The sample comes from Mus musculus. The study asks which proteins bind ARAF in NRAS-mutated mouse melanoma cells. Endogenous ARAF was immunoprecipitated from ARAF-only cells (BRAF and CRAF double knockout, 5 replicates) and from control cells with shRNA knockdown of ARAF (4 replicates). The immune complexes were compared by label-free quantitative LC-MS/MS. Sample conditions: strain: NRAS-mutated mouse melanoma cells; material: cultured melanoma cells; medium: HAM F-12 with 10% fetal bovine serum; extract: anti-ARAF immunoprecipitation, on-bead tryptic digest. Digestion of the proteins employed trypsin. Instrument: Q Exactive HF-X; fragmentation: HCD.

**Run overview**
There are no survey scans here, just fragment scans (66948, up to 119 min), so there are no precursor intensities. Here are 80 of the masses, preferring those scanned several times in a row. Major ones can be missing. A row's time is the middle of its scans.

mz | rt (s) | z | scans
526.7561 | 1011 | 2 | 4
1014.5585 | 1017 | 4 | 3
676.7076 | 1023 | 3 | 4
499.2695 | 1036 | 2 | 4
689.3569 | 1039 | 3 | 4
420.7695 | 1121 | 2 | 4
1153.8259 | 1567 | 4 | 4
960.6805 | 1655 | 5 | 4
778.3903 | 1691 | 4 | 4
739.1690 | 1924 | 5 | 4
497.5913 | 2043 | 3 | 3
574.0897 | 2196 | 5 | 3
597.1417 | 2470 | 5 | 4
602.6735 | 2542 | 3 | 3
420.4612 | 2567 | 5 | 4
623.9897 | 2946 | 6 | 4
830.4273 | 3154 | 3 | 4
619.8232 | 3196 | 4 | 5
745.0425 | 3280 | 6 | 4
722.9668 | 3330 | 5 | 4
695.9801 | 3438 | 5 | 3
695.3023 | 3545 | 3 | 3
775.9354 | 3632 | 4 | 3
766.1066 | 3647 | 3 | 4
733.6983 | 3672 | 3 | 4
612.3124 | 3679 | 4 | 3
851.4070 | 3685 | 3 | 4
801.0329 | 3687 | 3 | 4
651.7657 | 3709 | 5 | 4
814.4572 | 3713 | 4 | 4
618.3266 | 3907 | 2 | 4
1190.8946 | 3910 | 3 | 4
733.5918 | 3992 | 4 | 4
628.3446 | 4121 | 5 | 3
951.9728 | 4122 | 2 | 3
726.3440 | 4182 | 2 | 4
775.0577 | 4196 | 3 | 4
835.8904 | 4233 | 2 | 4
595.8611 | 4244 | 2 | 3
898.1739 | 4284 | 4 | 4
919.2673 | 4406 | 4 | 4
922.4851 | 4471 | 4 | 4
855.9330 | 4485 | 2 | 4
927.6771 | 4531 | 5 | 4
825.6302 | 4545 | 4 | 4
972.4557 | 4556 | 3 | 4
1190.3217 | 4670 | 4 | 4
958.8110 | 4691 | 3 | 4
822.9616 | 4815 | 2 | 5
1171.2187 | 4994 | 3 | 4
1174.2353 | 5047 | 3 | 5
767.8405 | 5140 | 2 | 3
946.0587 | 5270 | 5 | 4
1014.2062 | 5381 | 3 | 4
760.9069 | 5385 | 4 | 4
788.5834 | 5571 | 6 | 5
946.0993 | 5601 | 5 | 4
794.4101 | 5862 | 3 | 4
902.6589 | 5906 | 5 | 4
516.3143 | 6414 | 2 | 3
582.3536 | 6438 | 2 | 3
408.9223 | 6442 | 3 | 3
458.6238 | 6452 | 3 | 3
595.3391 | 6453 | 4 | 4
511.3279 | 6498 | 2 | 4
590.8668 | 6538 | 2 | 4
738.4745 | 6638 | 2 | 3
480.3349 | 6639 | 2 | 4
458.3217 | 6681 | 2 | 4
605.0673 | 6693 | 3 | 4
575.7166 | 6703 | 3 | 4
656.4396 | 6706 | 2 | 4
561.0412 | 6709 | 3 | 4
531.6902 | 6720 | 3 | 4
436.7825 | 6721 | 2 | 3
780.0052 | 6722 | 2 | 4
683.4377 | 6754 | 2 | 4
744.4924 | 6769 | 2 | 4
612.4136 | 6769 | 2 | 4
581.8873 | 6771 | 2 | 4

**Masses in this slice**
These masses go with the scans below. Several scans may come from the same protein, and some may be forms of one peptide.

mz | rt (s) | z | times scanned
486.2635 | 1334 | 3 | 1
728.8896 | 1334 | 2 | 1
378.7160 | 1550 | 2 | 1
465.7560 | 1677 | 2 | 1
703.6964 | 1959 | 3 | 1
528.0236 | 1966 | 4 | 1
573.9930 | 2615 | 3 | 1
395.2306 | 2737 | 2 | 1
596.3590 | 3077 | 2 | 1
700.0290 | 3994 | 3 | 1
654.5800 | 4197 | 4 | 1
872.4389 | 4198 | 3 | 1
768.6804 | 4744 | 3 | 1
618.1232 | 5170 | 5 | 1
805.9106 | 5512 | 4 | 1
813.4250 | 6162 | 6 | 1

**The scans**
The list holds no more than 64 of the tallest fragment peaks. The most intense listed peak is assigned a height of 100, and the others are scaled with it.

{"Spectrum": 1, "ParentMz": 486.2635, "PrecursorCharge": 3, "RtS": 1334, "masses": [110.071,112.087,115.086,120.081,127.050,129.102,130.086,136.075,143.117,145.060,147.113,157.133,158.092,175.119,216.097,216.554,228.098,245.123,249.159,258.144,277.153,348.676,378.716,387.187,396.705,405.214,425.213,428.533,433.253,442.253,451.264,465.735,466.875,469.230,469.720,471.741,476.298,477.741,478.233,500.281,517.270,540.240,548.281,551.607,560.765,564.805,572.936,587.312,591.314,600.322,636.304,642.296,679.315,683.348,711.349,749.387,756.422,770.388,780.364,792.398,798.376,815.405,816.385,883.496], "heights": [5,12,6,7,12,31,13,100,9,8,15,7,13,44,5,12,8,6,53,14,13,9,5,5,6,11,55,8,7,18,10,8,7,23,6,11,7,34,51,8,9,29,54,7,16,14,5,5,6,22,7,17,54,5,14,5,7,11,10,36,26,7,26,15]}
Top candidate: SGLASSAPAKSPGAQK (90%)
Protein: Ribosomal L1 domain-containing protein 1 (Rsl1d1, Q8BVY0)
Ion assignments: b(2)-H2O at 127.050 | y(1)-H2O at 129.102 | y(1)-NH3 at 130.086 | b(2) at 145.060 | y(1) at 147.113 | b(3) at 258.144 | y(9)-H2O++ at 433.253 | y(9)++ at 442.253 | y(5) at 500.281 | y(12)++ at 564.805 | y(6) at 587.312 | y(13)-H2O++ at 591.314 | y(13)++ at 600.322 | y(9) at 883.496

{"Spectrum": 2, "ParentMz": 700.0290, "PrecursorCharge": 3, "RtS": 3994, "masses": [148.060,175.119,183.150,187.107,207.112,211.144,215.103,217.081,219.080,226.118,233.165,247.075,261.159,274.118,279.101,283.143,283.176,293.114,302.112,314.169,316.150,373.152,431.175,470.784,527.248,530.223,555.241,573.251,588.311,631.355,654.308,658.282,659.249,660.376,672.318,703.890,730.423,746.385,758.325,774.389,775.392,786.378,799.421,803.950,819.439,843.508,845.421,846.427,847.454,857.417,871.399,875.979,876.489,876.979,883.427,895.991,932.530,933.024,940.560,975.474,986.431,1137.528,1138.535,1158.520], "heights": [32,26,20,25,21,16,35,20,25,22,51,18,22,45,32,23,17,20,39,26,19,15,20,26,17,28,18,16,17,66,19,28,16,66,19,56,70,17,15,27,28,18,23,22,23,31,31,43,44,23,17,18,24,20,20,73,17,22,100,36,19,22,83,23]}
Top candidate: DWAKPGPYDQPLVNTLQR (90%)
Protein: Protein MTSS 1 (Mtss1, Q8R1S4)
Ion assignments: y(1) at 175.119 | a(2) at 274.118 | internal KPG at 283.176 | b(2) at 302.112 | b(3) at 373.152 | y(8)++ at 470.784 | internal PGPYD at 530.223 | y(5) at 631.355 | internal PGPYDQ at 658.282 | y(6) at 730.423 | y(14)++ at 799.421 | y(7) at 843.508 | y(8) at 940.560 | b(10) at 1158.520

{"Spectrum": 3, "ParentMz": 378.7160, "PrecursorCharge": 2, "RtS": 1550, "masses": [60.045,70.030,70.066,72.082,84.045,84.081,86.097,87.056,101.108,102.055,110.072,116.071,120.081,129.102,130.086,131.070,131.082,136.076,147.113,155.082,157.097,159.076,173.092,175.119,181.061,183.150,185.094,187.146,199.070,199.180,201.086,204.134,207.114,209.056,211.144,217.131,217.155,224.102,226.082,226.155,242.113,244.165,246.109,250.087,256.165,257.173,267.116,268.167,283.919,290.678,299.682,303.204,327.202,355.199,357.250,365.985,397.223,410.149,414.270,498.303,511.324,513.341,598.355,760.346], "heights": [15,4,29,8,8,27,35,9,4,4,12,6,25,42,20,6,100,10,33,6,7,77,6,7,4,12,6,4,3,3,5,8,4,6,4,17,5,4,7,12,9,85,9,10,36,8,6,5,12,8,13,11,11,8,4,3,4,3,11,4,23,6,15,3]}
Top candidate: SASPGLPK (99%)
Protein: Protein SET (Set, Q9EQU5)
Ion assignments: a(1) at 60.045 | P immonium at 70.066 | K-NH3 immonium at 84.081 | L/I immonium at 86.097 | K immonium at 101.108 | y(1)-H2O at 129.102 | y(1)-NH3 at 130.086 | a(2) at 131.082 | y(1) at 147.113 | internal PG at 155.082 | internal SP-CO at 157.097 | b(2) at 159.076 | internal LP-CO at 183.150 | internal SP at 185.094 | internal LP at 211.144 | internal SPG-H2O at 224.102 | y(2)-H2O at 226.155 | internal SPG at 242.113 | y(2) at 244.165 | b(3) at 246.109 | y(5)++ at 256.165 | internal PGL at 268.167 | y(6)-H2O++ at 290.678 | y(6)++ at 299.682 | internal SPGL at 355.199 | y(3) at 357.250 | y(4) at 414.270 | y(5) at 511.324 | y(6) at 598.355

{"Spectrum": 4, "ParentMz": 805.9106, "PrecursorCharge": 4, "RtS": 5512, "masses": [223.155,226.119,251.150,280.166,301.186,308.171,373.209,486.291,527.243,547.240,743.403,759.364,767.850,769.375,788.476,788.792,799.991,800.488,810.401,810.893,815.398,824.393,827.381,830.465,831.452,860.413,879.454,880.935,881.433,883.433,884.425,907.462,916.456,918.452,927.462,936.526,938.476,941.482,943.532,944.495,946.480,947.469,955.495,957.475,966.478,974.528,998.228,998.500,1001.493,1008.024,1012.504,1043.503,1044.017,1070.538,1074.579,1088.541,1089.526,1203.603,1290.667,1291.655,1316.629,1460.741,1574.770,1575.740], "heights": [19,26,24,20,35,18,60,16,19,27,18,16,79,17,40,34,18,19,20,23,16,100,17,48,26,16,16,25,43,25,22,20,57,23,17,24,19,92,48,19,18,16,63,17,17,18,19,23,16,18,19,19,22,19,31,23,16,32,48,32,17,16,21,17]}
Top candidate: IGHTGMETEHIVDNILAVSEMLSEKLPEK (99%)
Protein: Ribosomal L1 domain-containing protein 1 (Rsl1d1, Q8BVY0)
Ion assignments: b(3) at 308.171 | y(3) at 373.209 | y(4) at 486.291 | b(10)++ at 547.240 | b(14)++ at 767.850 | b(15)-H2O++ at 815.398 | b(15)++ at 824.393 | b(8) at 827.381 | y(7) at 830.465 | b(16)++ at 880.935 | b(16)++ 13C at 881.433 | b(17)-H2O++ at 907.462 | b(17)++ at 916.456 | y(8) at 943.532 | b(18)-NH3++ at 957.475 | y(18)++ at 1008.024 | y(9) at 1074.579 | y(11) at 1290.667 | y(13) at 1460.741

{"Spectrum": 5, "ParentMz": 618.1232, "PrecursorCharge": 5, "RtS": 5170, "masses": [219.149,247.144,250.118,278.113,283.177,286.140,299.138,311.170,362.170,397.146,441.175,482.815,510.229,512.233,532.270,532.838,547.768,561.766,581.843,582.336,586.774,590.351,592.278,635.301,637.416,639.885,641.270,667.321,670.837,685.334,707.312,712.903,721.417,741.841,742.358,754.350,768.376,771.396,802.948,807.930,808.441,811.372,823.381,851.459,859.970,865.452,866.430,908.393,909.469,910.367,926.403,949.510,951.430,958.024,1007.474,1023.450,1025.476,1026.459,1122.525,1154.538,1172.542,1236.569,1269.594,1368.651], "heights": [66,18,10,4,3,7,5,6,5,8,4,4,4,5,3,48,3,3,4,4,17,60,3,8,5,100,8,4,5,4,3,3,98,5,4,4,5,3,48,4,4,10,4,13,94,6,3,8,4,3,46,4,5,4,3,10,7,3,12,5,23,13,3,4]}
Top candidate: FVDGLMIHSGDPVNYYVDTAVRHVLLR (90%)
Protein: Small ribosomal subunit protein uS3 (Rps3, P62908)
Ion assignments: a(2) at 219.149 | b(2) at 247.144 | internal NY-CO at 250.118 | internal NY at 278.113 | internal DGL at 286.140 | internal PVN at 311.170 | b(3) at 362.170 | internal HSGD at 397.146 | internal NYY at 441.175 | y(9)++ at 532.838 | y(10)-NH3++ at 581.843 | b(11)++ at 586.774 | y(10)++ at 590.351 | b(12)++ at 635.301 | y(5) at 637.416 | y(11)++ at 639.885 | y(12)-NH3++ at 712.903 | y(12)++ at 721.417 | y(13)++ at 802.948 | b(15)++ at 823.381 | y(14)-NH3++ at 851.459 | y(14)++ at 859.970 | y(16)-NH3++ at 949.510 | y(16)++ at 958.024 | b(11)-H2O at 1154.538 | b(11) at 1172.542 | b(12) at 1269.594 | b(13) at 1368.651

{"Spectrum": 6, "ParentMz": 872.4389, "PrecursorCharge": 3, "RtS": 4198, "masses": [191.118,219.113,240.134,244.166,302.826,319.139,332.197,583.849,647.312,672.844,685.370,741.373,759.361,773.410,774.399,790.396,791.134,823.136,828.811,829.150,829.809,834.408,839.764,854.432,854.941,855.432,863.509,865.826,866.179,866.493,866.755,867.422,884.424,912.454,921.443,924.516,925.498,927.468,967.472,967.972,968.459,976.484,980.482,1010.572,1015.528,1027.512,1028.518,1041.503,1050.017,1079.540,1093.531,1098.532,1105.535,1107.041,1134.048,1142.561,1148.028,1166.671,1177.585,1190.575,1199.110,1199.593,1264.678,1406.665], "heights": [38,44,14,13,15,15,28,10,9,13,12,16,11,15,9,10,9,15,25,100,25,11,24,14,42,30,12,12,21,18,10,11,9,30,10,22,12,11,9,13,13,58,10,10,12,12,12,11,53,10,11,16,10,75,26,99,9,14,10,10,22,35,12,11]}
Top candidate: AFIANFQDNLHSVNRDLNELER (90%)
Protein: Mediator of RNA polymerase II transcription subunit 27 (Med27, Q9DB40)
Ion assignments: a(2) at 191.118 | b(2) at 219.113 | b(3) at 332.197 | b(6)-NH3 at 647.312 | y(11)++ at 672.844 | y(12)++ at 741.373 | y(6) at 773.410 | b(7)-H2O at 774.399 | y(14)++ at 854.941 | b(15)-H2O++ at 855.432 | precursor-NH3+++ at 866.755 | y(15)++ at 912.454 | y(16)-H2O++ at 967.472 | y(16)-NH3++ at 967.972 | y(16)++ at 976.484 | y(8)-NH3 at 1027.512 | y(8)-NH3 13C at 1028.518 | y(17)-NH3++ at 1041.503 | y(17)++ at 1050.017 | y(18)-NH3++ at 1098.532 | y(18)++ at 1107.041 | y(19)-NH3++ at 1134.048 | y(19)++ at 1142.561 | y(20)-NH3++ at 1190.575 | y(20)++ at 1199.110

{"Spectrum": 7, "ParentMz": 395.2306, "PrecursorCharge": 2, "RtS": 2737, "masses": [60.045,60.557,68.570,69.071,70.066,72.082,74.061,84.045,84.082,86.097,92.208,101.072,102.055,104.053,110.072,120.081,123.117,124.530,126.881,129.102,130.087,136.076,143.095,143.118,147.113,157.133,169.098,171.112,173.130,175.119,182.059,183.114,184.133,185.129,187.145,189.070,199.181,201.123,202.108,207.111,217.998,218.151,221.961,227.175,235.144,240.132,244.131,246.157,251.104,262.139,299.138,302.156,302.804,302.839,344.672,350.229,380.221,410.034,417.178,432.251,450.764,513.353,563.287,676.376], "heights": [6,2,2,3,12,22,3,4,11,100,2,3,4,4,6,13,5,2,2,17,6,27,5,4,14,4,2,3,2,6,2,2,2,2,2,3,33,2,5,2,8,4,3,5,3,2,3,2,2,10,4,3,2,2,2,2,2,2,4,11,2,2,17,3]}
Top candidate: IIMGLDK (98%)
Protein: Nuclear cap-binding protein subunit 2 (Ncbp2, Q9CQ49)
Ion assignments: K-NH3 immonium at 84.082 | L/I immonium at 86.097 | M immonium at 104.053 | y(1)-H2O at 129.102 | y(1)-NH3 at 130.087 | internal GL-CO at 143.118 | y(1) at 147.113 | internal GL at 171.112 | internal MG at 189.070 | a(2) at 199.181 | b(2) at 227.175 | y(2)-H2O at 244.131 | y(2) at 262.139 | internal IMG at 302.156 | internal MGLD at 417.178 | y(4) at 432.251 | y(5) at 563.287 | y(6) at 676.376

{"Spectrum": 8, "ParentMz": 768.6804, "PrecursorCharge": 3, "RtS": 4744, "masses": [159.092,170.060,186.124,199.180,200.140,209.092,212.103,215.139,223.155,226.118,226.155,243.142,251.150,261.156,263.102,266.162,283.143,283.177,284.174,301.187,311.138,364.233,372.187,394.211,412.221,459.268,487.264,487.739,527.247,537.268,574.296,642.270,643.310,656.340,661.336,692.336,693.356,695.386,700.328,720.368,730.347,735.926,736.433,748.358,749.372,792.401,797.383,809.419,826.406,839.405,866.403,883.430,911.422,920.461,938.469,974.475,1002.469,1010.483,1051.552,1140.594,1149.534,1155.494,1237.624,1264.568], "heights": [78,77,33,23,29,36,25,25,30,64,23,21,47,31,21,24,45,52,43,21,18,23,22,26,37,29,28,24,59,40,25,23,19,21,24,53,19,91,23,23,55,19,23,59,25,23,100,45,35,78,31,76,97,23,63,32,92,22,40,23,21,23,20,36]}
Top candidate: SGYRIDFYFDENPYFENK (99%)
Protein: Protein SET (Set, Q9EQU5)
Ion assignments: y(2) at 261.156 | y(3)-H2O at 372.187 | y(4) at 537.268 | b(6) at 692.336 | y(5) at 700.328 | y(6) at 797.383 | b(7) at 839.405 | y(7) at 911.422 | a(8) at 974.475 | b(8) at 1002.469 | b(9) at 1149.534 | y(9) at 1155.494 | b(10) at 1264.568

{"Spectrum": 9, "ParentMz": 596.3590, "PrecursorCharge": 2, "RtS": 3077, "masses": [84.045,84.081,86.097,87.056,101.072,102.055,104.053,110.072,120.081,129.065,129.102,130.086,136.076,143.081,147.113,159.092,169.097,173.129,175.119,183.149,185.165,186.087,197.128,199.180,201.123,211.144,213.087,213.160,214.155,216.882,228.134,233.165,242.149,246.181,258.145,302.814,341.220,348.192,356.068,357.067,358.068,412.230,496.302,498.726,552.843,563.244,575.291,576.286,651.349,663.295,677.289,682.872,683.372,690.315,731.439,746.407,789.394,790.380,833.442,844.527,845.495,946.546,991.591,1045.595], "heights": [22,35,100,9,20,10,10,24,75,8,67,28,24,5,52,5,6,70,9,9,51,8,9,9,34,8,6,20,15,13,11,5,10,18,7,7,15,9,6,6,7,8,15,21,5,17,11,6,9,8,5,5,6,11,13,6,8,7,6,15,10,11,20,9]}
Top candidate: SLFIDRTIVK (99%)
Protein: Mediator of RNA polymerase II transcription subunit 27 (Med27, Q9DB40)
Ion assignments: K-NH3 immonium at 84.081 | L/I immonium at 86.097 | F immonium at 120.081 | y(1)-H2O at 129.102 | y(1)-NH3 at 130.086 | y(1) at 147.113 | a(2) at 173.129 | b(2) at 201.123 | y(2) at 246.181 | b(3) at 348.192 | y(8)++ at 496.302 | y(9)++ at 552.843 | y(6) at 731.439 | b(7) at 833.442 | y(7) at 844.527 | b(8) at 946.546 | y(8) at 991.591 | b(9) at 1045.595
Likely also present: IVQLLGQNEVDYHQK, 3+, precursor 595.32. Ions: b(2) at 213.160 | b(3) at 341.220 | y(3) at 412.230 | y(4) at 575.291 | y(6) at 789.394

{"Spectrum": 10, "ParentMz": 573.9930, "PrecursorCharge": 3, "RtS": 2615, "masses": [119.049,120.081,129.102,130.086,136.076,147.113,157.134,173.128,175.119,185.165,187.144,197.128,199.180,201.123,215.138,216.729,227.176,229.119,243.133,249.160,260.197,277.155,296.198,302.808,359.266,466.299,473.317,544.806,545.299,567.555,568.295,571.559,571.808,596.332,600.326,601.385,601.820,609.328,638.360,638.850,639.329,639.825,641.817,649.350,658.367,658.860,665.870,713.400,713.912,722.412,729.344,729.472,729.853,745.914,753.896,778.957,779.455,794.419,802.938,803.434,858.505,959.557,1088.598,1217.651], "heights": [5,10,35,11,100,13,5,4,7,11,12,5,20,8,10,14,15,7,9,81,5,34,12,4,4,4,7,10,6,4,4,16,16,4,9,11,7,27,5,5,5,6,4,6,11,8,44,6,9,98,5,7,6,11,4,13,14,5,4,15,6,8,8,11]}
Top candidate: YLLLEETEKQAVRK (99%)
Protein: Protein MTSS 1 (Mtss1, Q8R1S4)
Ion assignments: y(1)-H2O at 129.102 | y(1)-NH3 at 130.086 | Y immonium at 136.076 | y(1) at 147.113 | internal LL-CO at 199.180 | internal LE-CO at 215.138 | internal LL at 227.176 | internal LE at 243.133 | a(2) at 249.160 | b(2) at 277.155 | y(4) at 473.317 | y(9)++ at 544.806 | y(10)-H2O++ at 600.326 | y(5) at 601.385 | y(10)++ at 609.328 | y(11)++ at 665.870 | y(12)-H2O++ at 713.400 | y(12)++ at 722.412 | y(6) at 729.472 | y(13)++ at 778.957 | y(13)++ 13C at 779.455 | y(8) at 959.557 | y(9) at 1088.598 | y(10) at 1217.651

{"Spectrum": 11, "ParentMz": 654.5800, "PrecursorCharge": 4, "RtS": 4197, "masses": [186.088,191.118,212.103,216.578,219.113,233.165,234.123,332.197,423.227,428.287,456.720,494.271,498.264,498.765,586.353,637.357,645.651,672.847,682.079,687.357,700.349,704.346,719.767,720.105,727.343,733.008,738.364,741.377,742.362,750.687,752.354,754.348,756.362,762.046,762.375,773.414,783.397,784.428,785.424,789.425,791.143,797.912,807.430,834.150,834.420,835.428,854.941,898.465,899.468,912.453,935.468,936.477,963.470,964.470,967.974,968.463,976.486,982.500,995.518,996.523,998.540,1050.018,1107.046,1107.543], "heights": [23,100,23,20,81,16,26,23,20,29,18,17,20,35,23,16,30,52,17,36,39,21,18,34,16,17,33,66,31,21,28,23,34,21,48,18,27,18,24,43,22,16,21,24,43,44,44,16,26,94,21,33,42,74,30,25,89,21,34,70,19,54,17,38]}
The same neutral mass as scan 6, in a different charge state and at about the same time. Recurring here: scan 6's y(6), y(11)++, y(12)++, y(14)++, y(15)++, y(16)++, y(17)++ and y(18)++.
Top candidate: AFIANFQDNLHSVNRDLNELER (99%)
Protein: Mediator of RNA polymerase II transcription subunit 27 (Med27, Q9DB40)
Ion assignments: a(2) at 191.118 | b(2) at 219.113 | b(3) at 332.197 | y(11)++ at 672.847 | y(17)+++ at 700.349 | y(18)+++ at 738.364 | y(12)++ at 741.377 | y(19)+++ at 762.046 | y(19)+++ 13C at 762.375 | y(6) at 773.414 | y(13)++ at 797.912 | y(14)++ at 854.941 | y(15)++ at 912.453 | y(16)-NH3++ at 967.974 | y(16)++ at 976.486 | y(17)++ at 1050.018 | y(18)++ at 1107.046 | y(18)++ 13C at 1107.543
Likely also present: YVRPGGGFEPNFTLFEK, 3+, precursor 653.33. Ions: y(3) at 423.227 | y(5) at 637.357 | b(7) at 687.357 | y(6) at 784.428 | y(7) at 898.465 | b(9) at 963.470 | y(8) at 995.518

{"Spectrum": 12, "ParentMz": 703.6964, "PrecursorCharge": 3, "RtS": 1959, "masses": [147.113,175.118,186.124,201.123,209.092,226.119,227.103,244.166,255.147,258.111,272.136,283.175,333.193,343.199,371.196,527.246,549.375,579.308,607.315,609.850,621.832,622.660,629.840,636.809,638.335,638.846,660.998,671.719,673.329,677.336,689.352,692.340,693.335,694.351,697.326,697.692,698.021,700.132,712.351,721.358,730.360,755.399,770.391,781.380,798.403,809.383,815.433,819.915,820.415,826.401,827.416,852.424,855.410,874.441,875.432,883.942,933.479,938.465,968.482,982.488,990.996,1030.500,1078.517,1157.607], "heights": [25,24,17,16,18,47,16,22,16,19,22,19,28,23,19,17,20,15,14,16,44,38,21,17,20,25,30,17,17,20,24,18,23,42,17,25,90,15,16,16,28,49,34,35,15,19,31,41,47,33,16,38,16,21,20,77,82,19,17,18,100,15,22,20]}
Top candidate: KDVQEFRKPEASSFSTPR (99%)
Protein: Ribosomal L1 domain-containing protein 1 (Rsl1d1, Q8BVY0)
Ion assignments: y(1) at 175.118 | b(2)-H2O at 226.119 | b(2)-NH3 at 227.103 | y(2)-NH3 at 255.147 | internal QE at 258.111 | b(3) at 343.199 | y(5) at 607.315 | y(17)+++ at 660.998 | y(6)-NH3 at 677.336 | y(6) at 694.351 | precursor-H2O+++ at 697.692 | precursor-NH3+++ at 698.021 | y(13)++ at 755.399 | y(7) at 781.380 | y(14)++ at 819.915 | y(14)++ 13C at 820.415 | y(8) at 852.424 | y(15)-NH3++ at 875.432 | y(15)++ at 883.942 | y(16)++ at 933.479 | y(17)-NH3++ at 982.488 | y(17)++ at 990.996 | y(10) at 1078.517

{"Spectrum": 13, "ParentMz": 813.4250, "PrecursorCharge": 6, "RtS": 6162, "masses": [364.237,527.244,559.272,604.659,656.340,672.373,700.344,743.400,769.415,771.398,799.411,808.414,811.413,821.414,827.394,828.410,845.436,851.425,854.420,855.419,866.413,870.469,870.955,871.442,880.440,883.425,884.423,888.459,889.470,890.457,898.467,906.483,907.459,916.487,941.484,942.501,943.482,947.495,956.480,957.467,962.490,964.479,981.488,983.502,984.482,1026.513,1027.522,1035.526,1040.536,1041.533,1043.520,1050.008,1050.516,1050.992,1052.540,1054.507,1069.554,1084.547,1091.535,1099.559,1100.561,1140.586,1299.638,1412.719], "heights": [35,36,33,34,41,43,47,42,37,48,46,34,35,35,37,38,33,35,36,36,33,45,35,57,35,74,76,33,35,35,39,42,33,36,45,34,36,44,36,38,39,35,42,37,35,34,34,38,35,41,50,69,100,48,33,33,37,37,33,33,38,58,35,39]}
Top candidate: no confident match

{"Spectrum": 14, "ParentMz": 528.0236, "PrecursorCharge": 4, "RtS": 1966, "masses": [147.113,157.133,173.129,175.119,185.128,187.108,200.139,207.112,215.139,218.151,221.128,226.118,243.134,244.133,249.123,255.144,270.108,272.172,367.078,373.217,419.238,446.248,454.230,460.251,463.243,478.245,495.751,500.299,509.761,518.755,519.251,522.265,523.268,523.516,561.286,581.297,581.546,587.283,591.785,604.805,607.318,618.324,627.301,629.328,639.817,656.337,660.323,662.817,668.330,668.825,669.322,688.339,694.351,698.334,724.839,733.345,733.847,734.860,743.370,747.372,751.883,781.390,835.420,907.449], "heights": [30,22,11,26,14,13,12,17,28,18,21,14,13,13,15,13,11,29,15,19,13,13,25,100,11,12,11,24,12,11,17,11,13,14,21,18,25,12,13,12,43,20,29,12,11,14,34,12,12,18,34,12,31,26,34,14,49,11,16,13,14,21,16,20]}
The same neutral mass as scan 12, in a different charge state and at about the same time. Shared peaks include scan 12's y(1), y(5), y(6) and y(7).
Top candidate: KDVQEFRKPEASSFSTPR (99%)
Protein: Ribosomal L1 domain-containing protein 1 (Rsl1d1, Q8BVY0)
Ion assignments: y(1) at 175.119 | b(2)-H2O at 226.118 | b(2) at 244.133 | y(2)-NH3 at 255.144 | y(2) at 272.172 | y(3) at 373.217 | b(4)-NH3 at 454.230 | y(4) at 460.251 | precursor-H2O++++ at 523.516 | y(5) at 607.318 | b(10)++ at 629.328 | b(11)-NH3++ at 656.337 | y(6) at 694.351 | b(13)-NH3++ at 743.370 | b(6) at 747.372 | b(13)++ at 751.883 | y(7) at 781.390

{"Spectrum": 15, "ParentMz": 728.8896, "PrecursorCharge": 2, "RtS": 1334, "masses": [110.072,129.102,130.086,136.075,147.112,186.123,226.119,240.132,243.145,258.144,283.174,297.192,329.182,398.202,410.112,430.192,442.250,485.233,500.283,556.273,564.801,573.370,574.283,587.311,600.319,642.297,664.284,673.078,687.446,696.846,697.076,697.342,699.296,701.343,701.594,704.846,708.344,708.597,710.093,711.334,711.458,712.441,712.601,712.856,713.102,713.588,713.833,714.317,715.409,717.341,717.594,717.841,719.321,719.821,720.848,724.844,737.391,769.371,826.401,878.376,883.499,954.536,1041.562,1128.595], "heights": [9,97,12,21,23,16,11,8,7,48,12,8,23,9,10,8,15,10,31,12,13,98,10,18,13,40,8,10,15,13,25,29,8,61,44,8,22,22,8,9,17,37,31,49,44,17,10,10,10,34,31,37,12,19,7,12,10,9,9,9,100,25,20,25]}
Same neutral mass as scan 1, at another charge and at about the same time. Shared peaks include that scan's b(3), y(1), y(5), y(6), y(9), y(9)++, y(12)++ and y(13)++.
Top candidate: SGLASSAPAKSPGAQK (99%)
Protein: Ribosomal L1 domain-containing protein 1 (Rsl1d1, Q8BVY0)
Ion assignments: y(1)-H2O at 129.102 | y(1)-NH3 at 130.086 | y(1) at 147.112 | internal PGA at 226.119 | b(3)-H2O at 240.132 | b(3) at 258.144 | internal PAK at 297.192 | b(4) at 329.182 | b(5)-H2O at 398.202 | y(9)++ at 442.250 | b(6)-H2O at 485.233 | y(5) at 500.283 | b(7)-H2O at 556.273 | y(12)++ at 564.801 | b(7) at 574.283 | y(6) at 587.311 | y(13)++ at 600.319 | y(7) at 715.409 | y(9) at 883.499 | y(10) at 954.536 | y(11) at 1041.562 | y(12) at 1128.595

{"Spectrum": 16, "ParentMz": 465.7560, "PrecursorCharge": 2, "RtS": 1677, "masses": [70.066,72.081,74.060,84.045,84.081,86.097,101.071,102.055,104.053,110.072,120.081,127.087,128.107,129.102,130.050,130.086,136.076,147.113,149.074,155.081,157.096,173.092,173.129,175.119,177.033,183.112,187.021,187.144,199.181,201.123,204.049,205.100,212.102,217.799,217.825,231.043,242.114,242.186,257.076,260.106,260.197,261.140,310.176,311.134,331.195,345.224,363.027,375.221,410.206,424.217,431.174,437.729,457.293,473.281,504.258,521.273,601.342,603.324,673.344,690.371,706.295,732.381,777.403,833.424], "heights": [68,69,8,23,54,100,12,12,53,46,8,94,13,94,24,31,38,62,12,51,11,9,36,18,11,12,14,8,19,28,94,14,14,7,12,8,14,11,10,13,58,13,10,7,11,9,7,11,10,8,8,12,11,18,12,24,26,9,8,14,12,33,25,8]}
Top candidate: SLEQQVAR (70%) / none of these (30%)
Protein: PAX-interacting protein 1 (Paxip1, Q6NZQ4), if the peptide is right
Ion assignments: V immonium at 72.081 | E-H2O immonium at 84.045 | L/I immonium at 86.097 | Q immonium at 101.071 | E immonium at 102.055 | a(2) at 173.129 | y(1) at 175.119 | b(2)-H2O at 183.112 | b(2) at 201.123 | y(3) at 345.224 | y(4) at 473.281 | y(5) at 601.342
Likely also present: GPSSVEDIK, 2+, precursor 466.24. Ions: y(1) at 147.113 | b(2) at 155.081 | b(3) at 242.114 | y(2) at 260.197 | y(3) at 375.221 | y(6) at 690.371 | y(7) at 777.403

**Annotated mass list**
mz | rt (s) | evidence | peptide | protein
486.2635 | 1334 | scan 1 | SGLASSAPAKSPGAQK | Rsl1d1
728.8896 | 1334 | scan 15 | SGLASSAPAKSPGAQK | Rsl1d1
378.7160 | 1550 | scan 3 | SASPGLPK | Set
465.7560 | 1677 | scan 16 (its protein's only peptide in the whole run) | SLEQQVAR (uncertain) | Paxip1, if the peptide is right (rests on one peptide)
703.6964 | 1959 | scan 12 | KDVQEFRKPEASSFSTPR | Rsl1d1
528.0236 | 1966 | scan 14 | KDVQEFRKPEASSFSTPR | Rsl1d1
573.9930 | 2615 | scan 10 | YLLLEETEKQAVRK | Mtss1
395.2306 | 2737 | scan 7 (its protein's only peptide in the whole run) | IIMGLDK | Ncbp2 (rests on one peptide)
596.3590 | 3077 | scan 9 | SLFIDRTIVK | Med27
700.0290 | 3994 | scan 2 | DWAKPGPYDQPLVNTLQR | Mtss1
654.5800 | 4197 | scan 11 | AFIANFQDNLHSVNRDLNELER | Med27
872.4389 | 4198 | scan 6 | AFIANFQDNLHSVNRDLNELER | Med27
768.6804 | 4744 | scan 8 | SGYRIDFYFDENPYFENK | Set
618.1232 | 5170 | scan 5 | FVDGLMIHSGDPVNYYVDTAVRHVLLR | Rps3
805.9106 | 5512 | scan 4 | IGHTGMETEHIVDNILAVSEMLSEKLPEK | Rsl1d1
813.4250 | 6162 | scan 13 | not assigned | -

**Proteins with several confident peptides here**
- Scans 1, 4, 12, 14 and 15: 3 peptides of Ribosomal L1 domain-containing protein 1 (Rsl1d1, Q8BVY0). These scans cover residues 215-243, 316-331 and 414-431 of its 452 residues.
- Scans 2 and 10: 2 peptides of Protein MTSS 1 (Mtss1, Q8R1S4). These scans cover residues 177-190 and 415-432 of its 759 residues.
- Scans 3 and 8: 2 peptides of Protein SET (Set, Q9EQU5). These scans cover residues 28-35 and 132-149 of its 289 residues.
- Scans 6, 9 and 11: 2 peptides of Mediator of RNA polymerase II transcription subunit 27 (Med27, Q9DB40). These scans cover residues 51-72 and 206-215 of its 311 residues.